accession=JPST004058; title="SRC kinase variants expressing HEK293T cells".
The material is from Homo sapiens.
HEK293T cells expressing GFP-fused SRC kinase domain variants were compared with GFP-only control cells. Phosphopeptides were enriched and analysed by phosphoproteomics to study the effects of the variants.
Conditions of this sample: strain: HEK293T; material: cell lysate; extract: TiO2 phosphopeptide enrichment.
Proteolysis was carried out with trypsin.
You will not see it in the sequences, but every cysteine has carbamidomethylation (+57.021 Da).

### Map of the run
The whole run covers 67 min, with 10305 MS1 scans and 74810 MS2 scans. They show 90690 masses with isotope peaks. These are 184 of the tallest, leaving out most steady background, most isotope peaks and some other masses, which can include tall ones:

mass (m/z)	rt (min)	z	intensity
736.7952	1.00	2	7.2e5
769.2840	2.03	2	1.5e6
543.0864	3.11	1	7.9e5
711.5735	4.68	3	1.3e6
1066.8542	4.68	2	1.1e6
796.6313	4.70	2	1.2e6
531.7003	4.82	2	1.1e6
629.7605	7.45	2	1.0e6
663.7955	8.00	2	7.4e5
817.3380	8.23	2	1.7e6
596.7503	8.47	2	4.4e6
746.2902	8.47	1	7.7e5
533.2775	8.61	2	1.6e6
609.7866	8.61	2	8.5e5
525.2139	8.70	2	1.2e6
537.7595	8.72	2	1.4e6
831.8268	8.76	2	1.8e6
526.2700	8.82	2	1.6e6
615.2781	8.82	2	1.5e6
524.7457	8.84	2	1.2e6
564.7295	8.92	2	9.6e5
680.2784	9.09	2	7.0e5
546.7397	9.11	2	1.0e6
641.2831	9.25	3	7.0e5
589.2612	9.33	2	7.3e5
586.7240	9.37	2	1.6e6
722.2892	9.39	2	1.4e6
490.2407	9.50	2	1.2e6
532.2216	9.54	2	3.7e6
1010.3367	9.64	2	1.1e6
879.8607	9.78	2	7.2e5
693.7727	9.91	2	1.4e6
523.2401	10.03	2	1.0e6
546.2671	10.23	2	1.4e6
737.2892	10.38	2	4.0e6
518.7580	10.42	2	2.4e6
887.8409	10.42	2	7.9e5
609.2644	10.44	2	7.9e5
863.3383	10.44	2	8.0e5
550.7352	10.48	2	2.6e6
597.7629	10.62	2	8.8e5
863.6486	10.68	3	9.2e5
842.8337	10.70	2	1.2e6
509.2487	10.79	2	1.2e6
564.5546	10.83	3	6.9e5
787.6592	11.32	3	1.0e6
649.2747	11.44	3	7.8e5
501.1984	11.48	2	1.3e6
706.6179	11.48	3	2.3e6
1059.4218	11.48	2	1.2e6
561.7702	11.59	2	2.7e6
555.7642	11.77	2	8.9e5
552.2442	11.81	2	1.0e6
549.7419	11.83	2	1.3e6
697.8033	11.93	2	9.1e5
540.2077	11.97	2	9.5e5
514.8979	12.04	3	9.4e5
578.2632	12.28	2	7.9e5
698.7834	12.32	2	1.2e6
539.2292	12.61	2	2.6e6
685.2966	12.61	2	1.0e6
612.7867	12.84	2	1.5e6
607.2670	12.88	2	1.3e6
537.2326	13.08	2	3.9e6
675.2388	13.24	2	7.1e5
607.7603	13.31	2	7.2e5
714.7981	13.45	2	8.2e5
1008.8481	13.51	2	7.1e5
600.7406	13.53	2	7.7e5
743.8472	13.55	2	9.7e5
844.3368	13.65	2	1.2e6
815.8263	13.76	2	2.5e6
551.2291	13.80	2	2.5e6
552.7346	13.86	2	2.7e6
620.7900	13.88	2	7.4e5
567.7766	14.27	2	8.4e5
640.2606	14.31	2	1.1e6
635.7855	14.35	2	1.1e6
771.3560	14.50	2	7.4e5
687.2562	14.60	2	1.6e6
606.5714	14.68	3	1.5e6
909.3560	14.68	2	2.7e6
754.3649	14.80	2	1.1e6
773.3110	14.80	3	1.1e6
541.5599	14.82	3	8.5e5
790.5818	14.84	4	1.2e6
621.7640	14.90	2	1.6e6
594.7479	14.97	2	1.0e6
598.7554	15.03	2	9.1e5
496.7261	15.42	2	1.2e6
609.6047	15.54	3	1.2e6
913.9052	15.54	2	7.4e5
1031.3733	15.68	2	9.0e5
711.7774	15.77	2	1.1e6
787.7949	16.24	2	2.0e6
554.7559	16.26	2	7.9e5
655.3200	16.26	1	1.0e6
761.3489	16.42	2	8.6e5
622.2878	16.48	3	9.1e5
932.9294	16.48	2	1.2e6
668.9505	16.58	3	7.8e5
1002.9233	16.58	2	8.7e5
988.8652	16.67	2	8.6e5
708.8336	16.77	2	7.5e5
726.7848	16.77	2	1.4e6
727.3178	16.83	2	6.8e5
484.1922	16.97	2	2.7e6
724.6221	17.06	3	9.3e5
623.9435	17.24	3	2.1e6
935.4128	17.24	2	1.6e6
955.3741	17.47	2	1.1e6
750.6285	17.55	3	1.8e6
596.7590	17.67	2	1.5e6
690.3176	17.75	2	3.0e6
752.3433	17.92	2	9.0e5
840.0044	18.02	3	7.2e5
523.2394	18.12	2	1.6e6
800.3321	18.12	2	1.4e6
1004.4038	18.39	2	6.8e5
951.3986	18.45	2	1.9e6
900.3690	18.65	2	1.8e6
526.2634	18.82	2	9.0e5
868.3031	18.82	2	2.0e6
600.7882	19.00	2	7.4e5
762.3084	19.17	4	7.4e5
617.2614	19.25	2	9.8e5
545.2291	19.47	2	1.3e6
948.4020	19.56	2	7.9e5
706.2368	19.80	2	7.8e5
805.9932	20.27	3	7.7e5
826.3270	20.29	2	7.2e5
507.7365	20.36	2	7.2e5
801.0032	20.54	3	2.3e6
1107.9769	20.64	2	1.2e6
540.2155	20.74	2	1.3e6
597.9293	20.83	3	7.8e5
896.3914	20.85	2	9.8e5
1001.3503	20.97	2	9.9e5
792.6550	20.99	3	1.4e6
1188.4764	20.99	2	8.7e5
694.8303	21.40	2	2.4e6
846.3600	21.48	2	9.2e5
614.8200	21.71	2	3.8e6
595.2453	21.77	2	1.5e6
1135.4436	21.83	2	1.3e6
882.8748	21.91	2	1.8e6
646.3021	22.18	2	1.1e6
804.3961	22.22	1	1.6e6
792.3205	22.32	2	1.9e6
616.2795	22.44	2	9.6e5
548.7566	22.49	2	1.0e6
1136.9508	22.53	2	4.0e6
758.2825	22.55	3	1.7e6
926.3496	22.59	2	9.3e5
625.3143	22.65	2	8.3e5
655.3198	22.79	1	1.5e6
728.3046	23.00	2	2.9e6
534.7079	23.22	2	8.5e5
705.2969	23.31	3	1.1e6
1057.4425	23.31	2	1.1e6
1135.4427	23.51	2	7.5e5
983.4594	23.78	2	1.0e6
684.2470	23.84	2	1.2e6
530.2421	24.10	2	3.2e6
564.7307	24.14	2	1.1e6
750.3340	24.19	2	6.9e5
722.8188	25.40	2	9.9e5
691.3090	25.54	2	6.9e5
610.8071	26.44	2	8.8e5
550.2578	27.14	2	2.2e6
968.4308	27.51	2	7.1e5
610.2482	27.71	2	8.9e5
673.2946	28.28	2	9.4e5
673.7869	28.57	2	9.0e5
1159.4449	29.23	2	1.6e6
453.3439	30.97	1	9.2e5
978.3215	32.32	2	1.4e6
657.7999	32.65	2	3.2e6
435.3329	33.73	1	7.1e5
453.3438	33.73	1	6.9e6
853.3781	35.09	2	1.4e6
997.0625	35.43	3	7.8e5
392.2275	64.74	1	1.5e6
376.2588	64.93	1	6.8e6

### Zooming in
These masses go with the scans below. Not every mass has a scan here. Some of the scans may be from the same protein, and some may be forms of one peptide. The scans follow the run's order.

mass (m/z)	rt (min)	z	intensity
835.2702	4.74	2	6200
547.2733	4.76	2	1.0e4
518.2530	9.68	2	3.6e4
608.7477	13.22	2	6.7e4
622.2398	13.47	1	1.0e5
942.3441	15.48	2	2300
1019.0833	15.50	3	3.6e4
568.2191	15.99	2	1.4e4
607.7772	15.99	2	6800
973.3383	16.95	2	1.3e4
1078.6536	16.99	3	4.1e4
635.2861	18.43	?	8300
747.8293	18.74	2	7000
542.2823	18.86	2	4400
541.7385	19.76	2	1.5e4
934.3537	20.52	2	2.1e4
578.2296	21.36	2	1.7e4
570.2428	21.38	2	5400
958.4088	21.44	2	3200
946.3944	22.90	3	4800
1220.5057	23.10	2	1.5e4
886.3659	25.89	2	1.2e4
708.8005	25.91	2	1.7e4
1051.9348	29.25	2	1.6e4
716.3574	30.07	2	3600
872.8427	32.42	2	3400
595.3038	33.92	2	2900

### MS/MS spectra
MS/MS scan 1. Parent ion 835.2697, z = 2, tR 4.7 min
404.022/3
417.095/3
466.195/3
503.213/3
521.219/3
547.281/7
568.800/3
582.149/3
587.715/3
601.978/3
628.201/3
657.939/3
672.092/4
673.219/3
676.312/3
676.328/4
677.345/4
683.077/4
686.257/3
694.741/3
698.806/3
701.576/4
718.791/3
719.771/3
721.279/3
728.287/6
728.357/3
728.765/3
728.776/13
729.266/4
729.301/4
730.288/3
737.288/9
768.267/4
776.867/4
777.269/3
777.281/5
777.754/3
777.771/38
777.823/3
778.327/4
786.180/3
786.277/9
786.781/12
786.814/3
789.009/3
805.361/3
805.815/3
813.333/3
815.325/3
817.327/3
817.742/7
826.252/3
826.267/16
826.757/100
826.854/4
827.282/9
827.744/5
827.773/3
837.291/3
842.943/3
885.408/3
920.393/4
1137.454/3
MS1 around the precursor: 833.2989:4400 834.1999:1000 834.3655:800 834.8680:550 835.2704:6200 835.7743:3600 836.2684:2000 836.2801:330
Annotated peaks: 826.757 precursor-NH3++; 826.267 precursor-H2O++; 786.781 precursor-H3PO4++ iso1; 786.277 precursor-H3PO4++; 547.281 y(4); 920.393 y(7); 676.328 y(5); 805.361 y(6)
First choice: QGDDS(ph)S(ph)DEEDKER (fairly confident, 90%)

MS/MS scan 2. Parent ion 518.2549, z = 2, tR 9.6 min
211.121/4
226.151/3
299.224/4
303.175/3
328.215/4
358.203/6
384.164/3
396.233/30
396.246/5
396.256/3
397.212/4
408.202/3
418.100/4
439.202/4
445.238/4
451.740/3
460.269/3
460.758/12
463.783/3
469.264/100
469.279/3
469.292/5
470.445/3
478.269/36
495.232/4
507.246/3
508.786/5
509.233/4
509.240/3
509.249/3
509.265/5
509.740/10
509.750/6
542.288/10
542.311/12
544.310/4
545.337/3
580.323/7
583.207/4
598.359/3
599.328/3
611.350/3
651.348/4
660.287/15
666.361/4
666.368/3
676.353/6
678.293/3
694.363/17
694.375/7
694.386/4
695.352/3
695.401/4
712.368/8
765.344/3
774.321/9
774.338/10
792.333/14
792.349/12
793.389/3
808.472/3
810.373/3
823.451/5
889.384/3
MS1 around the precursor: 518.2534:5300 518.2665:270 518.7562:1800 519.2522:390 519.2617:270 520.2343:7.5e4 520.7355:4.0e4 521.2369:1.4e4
Annotated peaks: 469.264 precursor-H3PO4++; 396.233 b(4)-H3PO4; 694.363 b(7)-H3PO4; 660.287 b(6)-H2O; 792.333 b(7); 509.740 precursor-NH3++; 542.288 y(5); 774.321 b(7)-H2O; 358.203 y(3); 445.238 y(4); 226.151 y(2)-H2O; 889.384 b(8); 509.249 precursor-H2O++; 678.293 b(6)
First choice: RAVS(ph)PSNPK (fairly confident, 85%)

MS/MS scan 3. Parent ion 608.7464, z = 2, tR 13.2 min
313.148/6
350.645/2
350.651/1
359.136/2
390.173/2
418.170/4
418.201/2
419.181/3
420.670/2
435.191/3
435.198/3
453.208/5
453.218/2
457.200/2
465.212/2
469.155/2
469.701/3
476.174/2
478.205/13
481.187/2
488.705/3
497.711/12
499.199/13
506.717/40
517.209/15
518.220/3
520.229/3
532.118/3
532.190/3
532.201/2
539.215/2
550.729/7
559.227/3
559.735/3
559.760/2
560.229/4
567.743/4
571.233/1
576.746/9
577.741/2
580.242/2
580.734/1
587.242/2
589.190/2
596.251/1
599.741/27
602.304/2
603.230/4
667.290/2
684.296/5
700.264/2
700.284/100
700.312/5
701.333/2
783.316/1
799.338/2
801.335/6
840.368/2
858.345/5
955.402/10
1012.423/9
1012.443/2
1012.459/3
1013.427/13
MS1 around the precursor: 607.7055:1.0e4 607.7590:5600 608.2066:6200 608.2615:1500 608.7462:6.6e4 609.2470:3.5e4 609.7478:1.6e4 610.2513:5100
Annotated peaks: 700.284 y(6); 506.717 y(10)++; 599.741 precursor-H2O++; 517.209 b(6); 499.199 b(6)-H2O; 478.205 y(9)++; 497.711 y(10)-H2O++; 955.402 y(9); 1012.423 y(10); 576.746 precursor-CH4SO++; 801.335 y(7); 453.208 b(6)-CH4SO; 858.345 y(8); 603.230 y(5); 532.190 y(4); 559.760 precursor-H3PO4++; 667.290 b(8)-H2O; 350.645 y(6)++; 359.136 b(4); 420.670 y(8)-H2O++; 580.242 y(11)++; 596.251 b(7)-H2O; 571.233 y(11)-H2O++; 783.316 y(7)-H2O
First choice: GM(ox)GPGTPAGY(ph)GR (confident, 99%)

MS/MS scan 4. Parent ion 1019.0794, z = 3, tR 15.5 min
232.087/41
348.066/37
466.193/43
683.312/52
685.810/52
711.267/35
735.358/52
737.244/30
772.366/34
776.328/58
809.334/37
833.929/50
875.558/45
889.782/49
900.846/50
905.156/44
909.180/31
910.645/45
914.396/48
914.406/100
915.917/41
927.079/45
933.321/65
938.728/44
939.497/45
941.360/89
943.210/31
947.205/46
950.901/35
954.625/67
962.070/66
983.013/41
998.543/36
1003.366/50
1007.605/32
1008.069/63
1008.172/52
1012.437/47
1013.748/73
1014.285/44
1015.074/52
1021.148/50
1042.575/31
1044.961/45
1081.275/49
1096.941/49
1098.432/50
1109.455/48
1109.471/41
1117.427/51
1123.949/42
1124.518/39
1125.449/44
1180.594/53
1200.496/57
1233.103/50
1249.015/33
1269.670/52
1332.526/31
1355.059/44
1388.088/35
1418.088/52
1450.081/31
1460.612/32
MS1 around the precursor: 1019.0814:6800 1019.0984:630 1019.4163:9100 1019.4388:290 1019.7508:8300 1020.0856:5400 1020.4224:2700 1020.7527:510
Annotated peaks: 466.193 b(4); 1123.949 y(20)++; 1109.471 y(11); 809.334 b(7)
First choice: QSSYSQQPY(ph)NNQGQQQNMESSGSQGGR (tentative, 55%)

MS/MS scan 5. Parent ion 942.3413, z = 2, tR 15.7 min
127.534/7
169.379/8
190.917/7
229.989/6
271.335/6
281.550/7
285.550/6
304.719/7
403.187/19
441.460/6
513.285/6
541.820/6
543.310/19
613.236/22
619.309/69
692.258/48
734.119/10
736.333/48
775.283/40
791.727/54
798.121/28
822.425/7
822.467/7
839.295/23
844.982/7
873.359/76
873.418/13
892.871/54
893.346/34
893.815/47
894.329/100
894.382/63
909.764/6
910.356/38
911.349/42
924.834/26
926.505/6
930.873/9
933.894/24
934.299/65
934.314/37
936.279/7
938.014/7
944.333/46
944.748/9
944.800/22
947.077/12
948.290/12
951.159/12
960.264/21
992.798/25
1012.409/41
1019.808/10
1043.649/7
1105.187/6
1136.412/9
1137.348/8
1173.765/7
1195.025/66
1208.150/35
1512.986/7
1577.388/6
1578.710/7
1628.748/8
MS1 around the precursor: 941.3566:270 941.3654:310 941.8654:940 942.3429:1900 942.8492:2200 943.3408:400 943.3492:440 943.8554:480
Annotated peaks: 873.359 y(8); 692.258 b(8); 775.283 b(9)-CH4SO; 893.346 precursor-H3PO4++; 839.295 b(9); 613.236 y(6)
First choice: MGGGGAM(ox)NM(ox)GDPYGS(ph)GGQK (tentative, 55%)

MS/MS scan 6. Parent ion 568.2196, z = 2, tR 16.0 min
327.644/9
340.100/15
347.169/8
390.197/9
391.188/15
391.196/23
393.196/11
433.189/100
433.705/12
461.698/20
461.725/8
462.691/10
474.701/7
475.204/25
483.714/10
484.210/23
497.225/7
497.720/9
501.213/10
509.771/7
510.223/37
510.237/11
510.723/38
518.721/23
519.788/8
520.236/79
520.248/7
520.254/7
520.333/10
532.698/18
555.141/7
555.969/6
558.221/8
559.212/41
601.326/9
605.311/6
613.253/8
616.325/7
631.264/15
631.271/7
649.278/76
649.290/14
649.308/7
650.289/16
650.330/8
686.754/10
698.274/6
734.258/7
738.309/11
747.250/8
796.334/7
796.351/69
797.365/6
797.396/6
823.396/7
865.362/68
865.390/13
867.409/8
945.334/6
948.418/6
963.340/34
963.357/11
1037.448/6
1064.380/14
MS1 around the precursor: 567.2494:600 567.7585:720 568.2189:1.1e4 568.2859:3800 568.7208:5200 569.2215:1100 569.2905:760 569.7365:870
Annotated peaks: 433.189 y(7)-H3PO4++; 520.236 y(4); 649.278 y(5); 796.351 y(6); 865.362 y(7)-H3PO4; 559.212 precursor-H2O++; 963.340 y(7); 391.196 y(3); 532.698 y(8)++; 1064.380 y(8); 483.714 y(8)-H3PO4++; 631.271 y(5)-H2O; 945.334 y(7)-H2O
First choice: ATS(ph)FEESER (confident, 99%)

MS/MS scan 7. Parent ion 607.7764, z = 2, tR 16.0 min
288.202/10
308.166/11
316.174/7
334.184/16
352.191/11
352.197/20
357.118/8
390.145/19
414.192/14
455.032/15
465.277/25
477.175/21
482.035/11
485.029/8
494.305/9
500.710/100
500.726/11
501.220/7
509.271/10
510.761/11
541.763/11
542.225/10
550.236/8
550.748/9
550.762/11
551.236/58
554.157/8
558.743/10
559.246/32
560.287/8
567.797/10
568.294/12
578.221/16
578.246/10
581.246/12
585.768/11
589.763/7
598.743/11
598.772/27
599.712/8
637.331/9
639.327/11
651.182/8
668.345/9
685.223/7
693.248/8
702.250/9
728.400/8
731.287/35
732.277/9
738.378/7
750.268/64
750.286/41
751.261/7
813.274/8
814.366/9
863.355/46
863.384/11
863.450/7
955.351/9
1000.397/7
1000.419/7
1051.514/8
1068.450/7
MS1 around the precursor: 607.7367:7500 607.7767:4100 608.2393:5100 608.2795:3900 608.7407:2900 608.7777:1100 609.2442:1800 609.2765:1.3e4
Annotated peaks: 500.710 y(8)++; 750.268 y(6); 551.236 y(9)++; 863.355 y(7); 598.772 precursor-H2O++; 465.277 b(4); 477.175 y(3); 352.197 b(3); 390.145 y(2); 334.184 b(3)-H2O; 578.221 y(4); 542.225 y(9)-H2O++; 637.331 b(6); 693.248 y(5); 1000.419 y(8); 738.378 b(7); 1068.450 b(9)
First choice: ITHIGDTSY(ph)K (confident, 99%)

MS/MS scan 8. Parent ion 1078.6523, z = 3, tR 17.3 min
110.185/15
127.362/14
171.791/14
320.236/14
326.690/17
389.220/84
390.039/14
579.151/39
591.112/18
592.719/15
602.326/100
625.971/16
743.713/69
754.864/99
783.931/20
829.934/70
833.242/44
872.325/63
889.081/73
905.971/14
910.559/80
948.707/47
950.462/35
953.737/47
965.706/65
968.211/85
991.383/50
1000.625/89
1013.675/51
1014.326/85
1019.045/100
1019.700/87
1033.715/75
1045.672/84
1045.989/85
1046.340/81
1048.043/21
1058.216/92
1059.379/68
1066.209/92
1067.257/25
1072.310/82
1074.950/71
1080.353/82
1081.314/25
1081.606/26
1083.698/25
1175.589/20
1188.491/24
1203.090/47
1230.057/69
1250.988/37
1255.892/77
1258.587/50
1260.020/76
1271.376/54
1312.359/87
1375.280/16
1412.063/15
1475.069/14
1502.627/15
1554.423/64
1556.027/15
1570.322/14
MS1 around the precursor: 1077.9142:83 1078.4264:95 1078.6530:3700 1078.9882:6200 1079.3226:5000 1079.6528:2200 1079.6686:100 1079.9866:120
Annotated peaks: no ion series assigned
First choice: unknown

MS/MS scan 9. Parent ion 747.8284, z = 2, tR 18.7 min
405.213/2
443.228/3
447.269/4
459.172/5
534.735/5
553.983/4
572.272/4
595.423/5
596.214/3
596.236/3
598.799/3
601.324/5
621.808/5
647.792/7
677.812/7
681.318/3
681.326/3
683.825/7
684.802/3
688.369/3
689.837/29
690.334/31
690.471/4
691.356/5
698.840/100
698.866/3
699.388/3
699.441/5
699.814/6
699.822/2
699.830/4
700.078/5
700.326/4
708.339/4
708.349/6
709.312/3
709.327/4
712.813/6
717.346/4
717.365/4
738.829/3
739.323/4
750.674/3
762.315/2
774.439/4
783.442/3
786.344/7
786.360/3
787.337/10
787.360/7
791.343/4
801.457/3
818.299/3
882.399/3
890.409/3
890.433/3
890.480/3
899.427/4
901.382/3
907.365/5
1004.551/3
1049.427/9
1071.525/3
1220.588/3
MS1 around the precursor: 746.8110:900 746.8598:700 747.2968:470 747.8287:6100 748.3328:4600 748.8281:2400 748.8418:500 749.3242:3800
Annotated peaks: 698.840 precursor-H3PO4++; 786.344 y(8); 647.792 y(12)++; 601.324 y(7)-H3PO4; 459.172 b(4); 899.427 y(9); 739.323 precursor-NH3++; 709.312 b(6); 596.236 b(5); 882.399 y(9)-NH3; 801.457 y(9)-H3PO4; 681.326 a(6); 688.369 y(8)-H3PO4; 738.829 precursor-H2O++; 598.799 y(12)-H3PO4++
First choice: AEEEHLSSS(ph)GGLAK (doubtful, 35%) or AEEEHLSS(ph)SGGLAK (doubtful, 30%) or AEEEHLS(ph)SSGGLAK (doubtful, 25%)
Positional isomers that this scan does not fully resolve.

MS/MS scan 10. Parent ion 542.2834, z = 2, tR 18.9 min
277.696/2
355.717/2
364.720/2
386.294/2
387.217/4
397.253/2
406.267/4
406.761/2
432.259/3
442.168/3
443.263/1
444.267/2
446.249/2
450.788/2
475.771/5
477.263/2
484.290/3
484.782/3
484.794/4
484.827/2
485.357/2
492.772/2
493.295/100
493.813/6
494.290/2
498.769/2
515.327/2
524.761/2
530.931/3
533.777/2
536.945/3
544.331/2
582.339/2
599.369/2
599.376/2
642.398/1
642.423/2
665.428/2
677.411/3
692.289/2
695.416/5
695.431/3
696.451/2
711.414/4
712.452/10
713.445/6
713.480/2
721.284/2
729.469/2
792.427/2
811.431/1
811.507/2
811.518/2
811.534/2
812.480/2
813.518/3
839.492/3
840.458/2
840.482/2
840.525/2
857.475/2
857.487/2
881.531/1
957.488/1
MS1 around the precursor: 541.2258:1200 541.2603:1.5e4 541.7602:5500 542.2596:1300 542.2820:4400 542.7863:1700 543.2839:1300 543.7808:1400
Annotated peaks: 493.295 precursor-H3PO4++; 712.452 y(6)-H3PO4; 406.267 y(7)-H3PO4++; 387.217 b(4); 711.414 b(7)-H3PO4; 442.168 y(3); 533.777 precursor-NH3++; 446.249 y(7)-H2O++; 811.518 y(7)-H3PO4; 498.769 y(8)++; 599.369 y(5)-H3PO4; 792.427 y(6)-H2O; 443.263 y(4)-H3PO4; 642.398 b(6)
First choice: SSVLRVS(ph)QK (confident, 99%)

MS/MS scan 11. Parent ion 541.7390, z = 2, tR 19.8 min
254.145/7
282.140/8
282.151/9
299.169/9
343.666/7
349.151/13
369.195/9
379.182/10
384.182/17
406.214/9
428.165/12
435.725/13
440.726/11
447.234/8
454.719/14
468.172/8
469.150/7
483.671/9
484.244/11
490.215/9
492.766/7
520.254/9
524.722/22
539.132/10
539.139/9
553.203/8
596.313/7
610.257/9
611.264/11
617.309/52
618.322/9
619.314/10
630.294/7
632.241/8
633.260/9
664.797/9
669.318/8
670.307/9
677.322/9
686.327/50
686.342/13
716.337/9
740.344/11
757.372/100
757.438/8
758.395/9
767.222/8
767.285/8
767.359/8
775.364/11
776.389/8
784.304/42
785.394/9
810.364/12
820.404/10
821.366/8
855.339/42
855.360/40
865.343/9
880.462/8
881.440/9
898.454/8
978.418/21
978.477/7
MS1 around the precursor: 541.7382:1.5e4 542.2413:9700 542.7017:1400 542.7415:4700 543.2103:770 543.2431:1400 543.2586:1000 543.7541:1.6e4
Annotated peaks: 757.372 y(7)-H3PO4; 617.309 y(5); 686.327 y(6)-H3PO4; 855.339 y(7); 784.304 y(6); 435.725 y(8)-H3PO4++; 539.132 int(S(ph)PNC); 379.182 y(7)-H3PO4++; 406.214 y(3); 520.254 y(4); 299.169 b(3); 282.140 b(3)-NH3; 767.285 y(6)-NH3; 343.666 y(6)-H3PO4++
First choice: NLAS(ph)PNCVK (confident, 99%)

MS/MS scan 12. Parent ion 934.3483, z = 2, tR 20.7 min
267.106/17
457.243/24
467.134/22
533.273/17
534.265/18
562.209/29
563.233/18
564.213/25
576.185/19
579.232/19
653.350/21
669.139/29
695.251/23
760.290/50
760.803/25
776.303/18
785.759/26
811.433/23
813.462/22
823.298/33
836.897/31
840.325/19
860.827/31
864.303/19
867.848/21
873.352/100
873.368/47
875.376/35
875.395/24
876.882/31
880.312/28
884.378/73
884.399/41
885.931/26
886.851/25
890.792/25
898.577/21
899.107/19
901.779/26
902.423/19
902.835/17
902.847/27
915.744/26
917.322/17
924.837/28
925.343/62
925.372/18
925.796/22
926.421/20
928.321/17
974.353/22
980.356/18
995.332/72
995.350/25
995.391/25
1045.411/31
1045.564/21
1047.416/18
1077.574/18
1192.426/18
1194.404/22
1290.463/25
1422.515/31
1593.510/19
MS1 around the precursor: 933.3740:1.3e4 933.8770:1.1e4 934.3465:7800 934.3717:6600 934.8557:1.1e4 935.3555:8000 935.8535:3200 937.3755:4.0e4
Annotated peaks: 873.352 y(8); 995.332 b(11); 925.343 precursor-H2O++; 823.298 b(9); 1045.411 y(10); 562.209 b(7); 880.312 b(10); 1593.510 b(17); 840.325 y(17)++; 776.303 y(7); 1192.426 y(11); 533.273 y(6)
First choice: MGGGGAMNM(ox)GDPY(ph)GSGGQK (leaning, 75%) or MGGGGAM(ox)NMGDPY(ph)GSGGQK (doubtful, 20%)
Positional isomers that this scan does not fully resolve.

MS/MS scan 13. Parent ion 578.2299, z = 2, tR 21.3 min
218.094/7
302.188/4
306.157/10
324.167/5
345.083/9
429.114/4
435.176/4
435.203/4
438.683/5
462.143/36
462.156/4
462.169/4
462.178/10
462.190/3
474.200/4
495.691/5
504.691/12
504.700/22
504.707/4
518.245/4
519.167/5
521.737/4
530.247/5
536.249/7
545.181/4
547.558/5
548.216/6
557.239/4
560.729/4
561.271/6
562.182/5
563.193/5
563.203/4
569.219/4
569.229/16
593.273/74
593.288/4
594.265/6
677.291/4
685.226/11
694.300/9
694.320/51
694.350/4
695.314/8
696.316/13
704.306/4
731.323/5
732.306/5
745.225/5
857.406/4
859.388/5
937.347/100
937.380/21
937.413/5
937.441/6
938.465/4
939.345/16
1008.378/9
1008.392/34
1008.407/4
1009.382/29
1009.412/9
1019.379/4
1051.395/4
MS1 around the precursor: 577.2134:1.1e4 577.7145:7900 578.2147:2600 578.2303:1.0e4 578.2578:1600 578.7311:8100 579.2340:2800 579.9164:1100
Annotated peaks: 937.347 y(7); 593.273 y(5); 694.320 y(6); 462.143 b(3); 1008.392 y(8); 504.700 y(8)++; 569.229 precursor-H2O++; 306.157 y(2); 345.083 int(Y(ph)T); 536.249 y(4); 495.691 y(8)-H2O++; 563.193 b(4); 677.291 y(6)-NH3; 518.245 y(4)-H2O; 435.203 y(3); 545.181 b(4)-H2O
First choice: FAY(ph)TGTEMR (confident, 99%)

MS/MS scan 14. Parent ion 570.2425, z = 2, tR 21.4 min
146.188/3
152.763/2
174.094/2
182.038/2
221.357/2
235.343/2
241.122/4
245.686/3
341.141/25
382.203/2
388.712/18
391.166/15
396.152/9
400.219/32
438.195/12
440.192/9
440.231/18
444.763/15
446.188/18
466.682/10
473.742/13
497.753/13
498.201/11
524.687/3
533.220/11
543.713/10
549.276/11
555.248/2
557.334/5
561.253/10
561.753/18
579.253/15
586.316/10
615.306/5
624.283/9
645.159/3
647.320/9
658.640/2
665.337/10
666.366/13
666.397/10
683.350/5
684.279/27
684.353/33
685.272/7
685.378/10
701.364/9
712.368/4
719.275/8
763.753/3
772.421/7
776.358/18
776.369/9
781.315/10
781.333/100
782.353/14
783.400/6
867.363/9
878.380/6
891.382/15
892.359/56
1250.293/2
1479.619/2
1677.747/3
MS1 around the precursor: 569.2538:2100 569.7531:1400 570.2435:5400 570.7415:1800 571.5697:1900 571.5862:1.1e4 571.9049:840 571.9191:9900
Annotated peaks: 781.333 y(6); 892.359 y(7)-NH3; 400.219 y(4)-H3PO4; 684.279 y(5); 341.141 b(3)-H2O; 446.188 y(7)-H2O++; 391.166 y(6)++; 891.382 y(7)-H2O; 438.195 b(4)-H2O; 498.201 y(4); 624.283 b(5)-H2O; 683.350 y(6)-H3PO4
First choice: ETQPWSS(ph)PK (leaning, 65%) or ETQPWS(ph)SPK (doubtful, 25%)
Positional isomers that this scan does not fully resolve.

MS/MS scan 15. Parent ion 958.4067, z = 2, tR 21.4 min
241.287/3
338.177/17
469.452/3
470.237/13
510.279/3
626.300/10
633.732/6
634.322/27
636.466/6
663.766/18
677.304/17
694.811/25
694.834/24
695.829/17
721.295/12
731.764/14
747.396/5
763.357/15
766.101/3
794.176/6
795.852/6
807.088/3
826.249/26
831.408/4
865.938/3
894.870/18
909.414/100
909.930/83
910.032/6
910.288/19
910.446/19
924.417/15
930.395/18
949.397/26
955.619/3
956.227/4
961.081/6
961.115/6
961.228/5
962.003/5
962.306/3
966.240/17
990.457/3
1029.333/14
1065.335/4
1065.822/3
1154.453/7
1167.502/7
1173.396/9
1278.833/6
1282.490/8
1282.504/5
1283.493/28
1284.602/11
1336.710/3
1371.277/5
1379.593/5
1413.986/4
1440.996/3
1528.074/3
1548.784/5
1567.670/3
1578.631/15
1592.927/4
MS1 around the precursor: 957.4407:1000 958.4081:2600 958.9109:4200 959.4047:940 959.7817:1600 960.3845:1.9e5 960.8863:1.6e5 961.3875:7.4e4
Annotated peaks: 909.414 precursor-H3PO4++; 634.322 y(5); 949.397 precursor-H2O++; 338.177 b(3); 763.357 y(6); 1578.631 y(14); 626.300 b(6); 1282.490 b(12)
First choice: HSLNSSS(ph)ASTTEPDFQK (doubtful, 35%) or HSLNSSSAS(ph)TTEPDFQK (doubtful, 25%) or HSLNSSSASTT(ph)EPDFQK (doubtful, 10%) or HSLNSSSAST(ph)TEPDFQK (doubtful, 5%)
Positional isomers that this scan does not fully resolve.

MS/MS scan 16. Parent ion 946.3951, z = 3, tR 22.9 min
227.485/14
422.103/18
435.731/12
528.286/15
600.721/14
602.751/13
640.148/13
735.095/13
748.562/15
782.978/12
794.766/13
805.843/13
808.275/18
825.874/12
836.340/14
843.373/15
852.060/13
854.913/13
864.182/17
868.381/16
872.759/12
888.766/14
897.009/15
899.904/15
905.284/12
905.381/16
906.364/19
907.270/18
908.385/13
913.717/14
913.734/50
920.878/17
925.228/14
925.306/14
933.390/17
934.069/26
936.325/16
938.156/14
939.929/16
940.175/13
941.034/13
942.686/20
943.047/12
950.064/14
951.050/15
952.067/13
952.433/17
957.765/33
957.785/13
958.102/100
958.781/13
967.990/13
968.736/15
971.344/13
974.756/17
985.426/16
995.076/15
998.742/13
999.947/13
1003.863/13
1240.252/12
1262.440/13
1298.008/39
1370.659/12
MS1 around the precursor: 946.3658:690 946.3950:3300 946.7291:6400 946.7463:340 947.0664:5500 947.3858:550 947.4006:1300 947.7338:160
Annotated peaks: no ion series assigned
First choice: no peptide assigned

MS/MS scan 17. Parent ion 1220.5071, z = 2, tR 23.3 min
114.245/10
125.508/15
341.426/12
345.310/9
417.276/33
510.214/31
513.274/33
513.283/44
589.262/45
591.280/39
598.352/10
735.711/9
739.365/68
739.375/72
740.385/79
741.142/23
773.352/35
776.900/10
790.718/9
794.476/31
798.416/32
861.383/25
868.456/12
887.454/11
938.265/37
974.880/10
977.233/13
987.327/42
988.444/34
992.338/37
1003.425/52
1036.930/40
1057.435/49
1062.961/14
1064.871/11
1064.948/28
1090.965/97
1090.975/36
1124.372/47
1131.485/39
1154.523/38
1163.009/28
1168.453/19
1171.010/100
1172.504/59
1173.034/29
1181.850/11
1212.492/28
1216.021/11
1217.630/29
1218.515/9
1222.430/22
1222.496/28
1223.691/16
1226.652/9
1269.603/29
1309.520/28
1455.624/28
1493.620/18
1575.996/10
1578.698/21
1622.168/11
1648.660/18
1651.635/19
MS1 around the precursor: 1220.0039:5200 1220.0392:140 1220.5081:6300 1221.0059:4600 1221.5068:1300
Annotated peaks: 1171.010 precursor-H3PO4++; 1090.965 y(22)++; 739.375 y(7); 1003.425 b(10); 589.262 b(6)-H2O; 1131.485 b(12); 773.352 b(8)-H2O; 513.274 y(5); 510.214 b(5); 1648.660 y(16); 1218.515 b(13)
First choice: EEGPPPPSPDGASS(ph)DAEPEPPSGR as its M+1 isotope (tentative, 60%) or EEGPPPPSPDGAS(ph)SDAEPEPPSGR as its M+1 isotope (doubtful, 5%)
Positional isomers that this scan does not fully resolve.

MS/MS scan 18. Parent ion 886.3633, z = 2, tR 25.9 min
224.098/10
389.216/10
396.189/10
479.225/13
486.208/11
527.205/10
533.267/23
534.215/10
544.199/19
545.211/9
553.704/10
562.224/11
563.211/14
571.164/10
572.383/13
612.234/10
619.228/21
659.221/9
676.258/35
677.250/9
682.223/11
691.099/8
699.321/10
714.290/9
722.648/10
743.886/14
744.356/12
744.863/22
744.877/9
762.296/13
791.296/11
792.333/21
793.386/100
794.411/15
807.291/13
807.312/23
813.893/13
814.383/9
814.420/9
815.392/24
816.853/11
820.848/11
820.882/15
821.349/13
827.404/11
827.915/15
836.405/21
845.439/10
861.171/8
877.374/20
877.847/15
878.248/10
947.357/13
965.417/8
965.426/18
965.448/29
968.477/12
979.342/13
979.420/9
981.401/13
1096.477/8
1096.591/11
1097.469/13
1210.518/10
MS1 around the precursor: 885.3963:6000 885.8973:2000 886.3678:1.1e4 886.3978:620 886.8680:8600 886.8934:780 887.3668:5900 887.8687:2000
Annotated peaks: 793.386 y(8); 676.258 b(8); 533.267 y(6); 792.333 y(17)++; 877.374 precursor-H2O++; 544.199 b(7)-H2O; 965.426 y(10); 877.847 precursor-NH3++; 979.342 b(11); 807.291 b(9); 821.349 y(18)++ iso1; 820.848 y(18)++; 1210.518 y(12); 389.216 y(4); 659.221 b(8)-NH3; 1096.477 y(11)
First choice: MGGGGAMNMGDPYGSGGQK (fairly confident, 90%)

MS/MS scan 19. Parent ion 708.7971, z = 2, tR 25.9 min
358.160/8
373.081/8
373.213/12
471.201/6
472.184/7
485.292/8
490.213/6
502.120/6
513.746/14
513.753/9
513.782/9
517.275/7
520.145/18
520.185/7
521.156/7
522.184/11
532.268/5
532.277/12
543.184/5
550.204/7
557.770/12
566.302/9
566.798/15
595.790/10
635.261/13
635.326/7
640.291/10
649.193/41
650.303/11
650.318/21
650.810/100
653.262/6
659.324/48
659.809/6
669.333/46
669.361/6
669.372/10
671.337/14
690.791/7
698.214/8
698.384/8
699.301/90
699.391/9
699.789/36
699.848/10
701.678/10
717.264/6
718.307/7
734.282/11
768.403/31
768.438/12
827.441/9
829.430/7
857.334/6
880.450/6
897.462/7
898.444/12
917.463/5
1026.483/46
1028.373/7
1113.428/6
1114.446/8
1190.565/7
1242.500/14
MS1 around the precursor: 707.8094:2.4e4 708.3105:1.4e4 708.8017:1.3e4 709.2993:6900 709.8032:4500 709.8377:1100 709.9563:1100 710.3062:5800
Annotated peaks: 1026.483 y(8); 669.333 y(5); 649.193 b(4); 699.789 precursor-H2O++; 768.403 y(6); 520.145 b(3); 513.746 y(8)++; 635.261 y(9)++; 532.277 y(4); 358.160 int(EEV); 1113.428 b(8); 659.809 precursor-H3PO4++; 502.120 int(Y(ph)EE)
First choice: FY(ph)EEVHDLER (confident, 99%)

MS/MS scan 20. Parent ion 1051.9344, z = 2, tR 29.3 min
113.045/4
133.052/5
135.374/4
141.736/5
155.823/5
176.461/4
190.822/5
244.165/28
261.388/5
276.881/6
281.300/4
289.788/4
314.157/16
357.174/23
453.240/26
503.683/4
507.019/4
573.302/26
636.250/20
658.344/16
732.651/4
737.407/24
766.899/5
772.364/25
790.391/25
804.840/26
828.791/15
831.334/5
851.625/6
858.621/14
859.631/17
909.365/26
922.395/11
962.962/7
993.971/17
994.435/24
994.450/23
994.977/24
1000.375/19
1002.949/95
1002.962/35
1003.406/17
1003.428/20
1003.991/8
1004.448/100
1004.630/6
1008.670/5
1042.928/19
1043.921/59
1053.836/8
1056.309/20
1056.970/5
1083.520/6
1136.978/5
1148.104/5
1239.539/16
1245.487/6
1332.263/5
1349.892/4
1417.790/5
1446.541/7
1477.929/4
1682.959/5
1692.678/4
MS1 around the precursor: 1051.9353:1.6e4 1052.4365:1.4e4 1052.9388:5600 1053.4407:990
Annotated peaks: 1002.949 precursor-H3PO4++; 244.165 y(2); 453.240 b(5)-H2O; 772.364 b(7); 636.250 y(5)-NH3; 1042.928 precursor-H2O++; 1239.539 b(12)-H3PO4; 922.395 y(8)-H3PO4; 1446.541 y(12); 1692.678 b(15)
First choice: NATLAWDSSHS(ph)SIQNS(ph)PK (doubtful, 25%) or NATLAWDSSHSS(ph)IQNS(ph)PK (doubtful, 25%) or NATLAWDSSHS(ph)S(ph)IQNSPK (doubtful, 10%) or NATLAWDSS(ph)HSSIQNS(ph)PK (doubtful, 10%)
Positional isomers that this scan does not fully resolve.

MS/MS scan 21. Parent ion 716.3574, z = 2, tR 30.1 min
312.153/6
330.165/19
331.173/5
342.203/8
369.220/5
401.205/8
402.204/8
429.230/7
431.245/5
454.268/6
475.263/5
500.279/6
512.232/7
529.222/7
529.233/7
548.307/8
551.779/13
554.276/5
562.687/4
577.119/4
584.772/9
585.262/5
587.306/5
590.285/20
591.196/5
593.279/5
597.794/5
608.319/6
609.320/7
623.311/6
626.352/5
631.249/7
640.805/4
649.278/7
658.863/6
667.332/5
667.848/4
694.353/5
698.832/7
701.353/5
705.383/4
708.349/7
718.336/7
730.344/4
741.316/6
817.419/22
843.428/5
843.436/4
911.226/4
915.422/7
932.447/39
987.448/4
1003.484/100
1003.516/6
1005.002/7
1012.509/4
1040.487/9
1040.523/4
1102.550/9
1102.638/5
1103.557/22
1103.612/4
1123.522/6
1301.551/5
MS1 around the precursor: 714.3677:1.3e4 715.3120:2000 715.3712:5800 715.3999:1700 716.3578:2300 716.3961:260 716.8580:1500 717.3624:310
Annotated peaks: 1003.484 y(9); 932.447 y(8); 817.419 y(7); 590.285 y(5); 330.165 b(3); 551.779 y(10)++; 1102.550 y(10); 429.230 b(4); 915.422 y(8)-NH3; 312.153 b(3)-H2O; 500.279 b(5); 608.319 y(11)++; 475.263 y(4)
First choice: DTLVADNLDQATR (confident, 99%)

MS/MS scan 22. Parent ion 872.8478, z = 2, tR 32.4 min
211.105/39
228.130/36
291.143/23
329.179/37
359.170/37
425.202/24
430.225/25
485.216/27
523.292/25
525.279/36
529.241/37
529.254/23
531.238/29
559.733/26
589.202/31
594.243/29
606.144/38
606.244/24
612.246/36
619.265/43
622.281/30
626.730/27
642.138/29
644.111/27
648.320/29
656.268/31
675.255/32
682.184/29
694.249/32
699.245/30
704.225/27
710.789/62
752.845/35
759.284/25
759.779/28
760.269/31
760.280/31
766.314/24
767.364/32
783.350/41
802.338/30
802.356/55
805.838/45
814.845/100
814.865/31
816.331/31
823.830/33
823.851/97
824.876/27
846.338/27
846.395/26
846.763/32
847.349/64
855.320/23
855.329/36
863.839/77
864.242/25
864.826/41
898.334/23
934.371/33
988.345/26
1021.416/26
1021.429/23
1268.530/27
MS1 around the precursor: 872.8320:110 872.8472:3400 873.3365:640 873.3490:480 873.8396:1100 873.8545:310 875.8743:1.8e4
Annotated peaks: 823.851 precursor-H3PO4++; 863.839 precursor-H2O++; 847.349 y(7); 211.105 b(2)-NH3; 359.170 b(3); 529.241 b(5)-H3PO4; 228.130 b(2); 934.371 y(8); 760.280 y(13)++ iso2; 594.243 y(11)-H3PO4++; 648.320 y(6)-H3PO4; 759.779 y(13)++ iso1; 559.733 y(10)++; 1021.416 y(9); 759.284 y(13)++; 898.334 b(8)
First choice: VQMTS(ph)PSSTGS(ph)PMFK (leaning, 75%) or VQMT(ph)SPSSTGS(ph)PMFK (doubtful, 5%)
Positional isomers that this scan does not fully resolve.

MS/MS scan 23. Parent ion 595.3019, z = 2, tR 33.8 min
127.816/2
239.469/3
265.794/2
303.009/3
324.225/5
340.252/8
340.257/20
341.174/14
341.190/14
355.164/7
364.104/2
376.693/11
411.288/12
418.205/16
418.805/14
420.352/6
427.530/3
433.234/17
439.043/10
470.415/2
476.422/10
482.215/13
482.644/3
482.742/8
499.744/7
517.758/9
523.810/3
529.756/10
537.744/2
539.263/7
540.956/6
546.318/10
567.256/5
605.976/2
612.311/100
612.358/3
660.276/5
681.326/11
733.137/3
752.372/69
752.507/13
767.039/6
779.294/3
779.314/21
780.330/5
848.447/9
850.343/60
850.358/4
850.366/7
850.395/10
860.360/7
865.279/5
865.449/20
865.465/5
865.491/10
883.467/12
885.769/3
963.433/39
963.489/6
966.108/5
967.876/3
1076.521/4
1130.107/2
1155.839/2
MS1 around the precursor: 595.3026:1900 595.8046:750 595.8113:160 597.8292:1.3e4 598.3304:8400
Annotated peaks: 612.311 y(5); 752.372 y(7)-H3PO4; 850.343 y(7); 963.433 y(8); 779.314 y(6); 340.257 b(3); 865.449 y(8)-H3PO4; 433.234 y(8)-H3PO4++; 418.205 y(3); 341.174 y(6)-H3PO4++; 482.215 y(8)++; 376.693 y(7)-H3PO4++; 681.326 y(6)-H3PO4; 529.756 y(9)-H2O++; 546.318 precursor-H3PO4++; 1076.521 y(9)
First choice: LLLAS(ph)PPNER (confident, 99%)

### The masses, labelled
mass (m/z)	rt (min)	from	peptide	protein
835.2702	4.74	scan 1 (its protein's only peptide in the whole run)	QGDDS(ph)S(ph)DEEDKER	STX4 (rests on one peptide)
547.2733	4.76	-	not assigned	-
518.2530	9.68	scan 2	RAVS(ph)PSNPK	MAP7
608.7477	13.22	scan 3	GM(ox)GPGTPAGY(ph)GR	SFPQ
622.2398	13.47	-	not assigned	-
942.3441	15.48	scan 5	MGGGGAM(ox)NM(ox)GDPYGS(ph)GGQK (uncertain)	SFPQ, if the peptide is right
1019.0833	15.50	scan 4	QSSYSQQPY(ph)NNQGQQQNMESSGSQGGR (uncertain)	TAF15, if the peptide is right
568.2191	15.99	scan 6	ATS(ph)FEESER	ARHGAP29
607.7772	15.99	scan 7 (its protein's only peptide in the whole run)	ITHIGDTSY(ph)K	ZNF430 (rests on one peptide)
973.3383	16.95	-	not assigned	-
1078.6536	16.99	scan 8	not assigned	-
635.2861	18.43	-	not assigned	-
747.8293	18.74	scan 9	AEEEHLSSS(ph)GGLAK (site uncertain)	ARHGAP29
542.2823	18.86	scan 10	SSVLRVS(ph)QK	TACC3
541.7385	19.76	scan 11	NLAS(ph)PNCVK	PJA1
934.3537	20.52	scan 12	MGGGGAMNM(ox)GDPY(ph)GSGGQK (site uncertain)	SFPQ
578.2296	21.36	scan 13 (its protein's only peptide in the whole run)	FAY(ph)TGTEMR	BRCC3 (rests on one peptide)
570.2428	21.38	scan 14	ETQPWSS(ph)PK (site uncertain)	NF1
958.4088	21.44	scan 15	HSLNSSS(ph)ASTTEPDFQK (only a guess)	LRPPRC, if the peptide is right
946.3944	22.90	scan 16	not assigned	-
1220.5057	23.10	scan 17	EEGPPPPSPDGASS(ph)DAEPEPPSGR as its M+1 isotope (uncertain)	SMC4, if the peptide is right
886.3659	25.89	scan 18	MGGGGAMNMGDPYGSGGQK	SFPQ
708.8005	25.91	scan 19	FY(ph)EEVHDLER	NAP1L4 (or a close relative)
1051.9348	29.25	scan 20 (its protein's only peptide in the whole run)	NATLAWDSSHS(ph)SIQNS(ph)PK (only a guess)	ABCC5, if the peptide is right (rests on one peptide)
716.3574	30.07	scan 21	DTLVADNLDQATR	SMC4
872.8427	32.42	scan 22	VQMTS(ph)PSSTGS(ph)PMFK (site uncertain)	NUP153
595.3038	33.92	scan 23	LLLAS(ph)PPNER	ARHGAP29

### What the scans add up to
- Scans 3, 12 and 18: 2 peptides of Splicing factor, proline- and glutamine-rich (SFPQ, P23246). These scans cover residues 612-630 and 682-693 of its 707 residues. Scan 5 may belong here too.
- Scans 6, 9 and 23: 3 peptides of Rho GTPase-activating protein 29 (ARHGAP29, Q52LW3). These scans cover residues 349-362, 947-955 and 1025-1034 of its 1261 residues.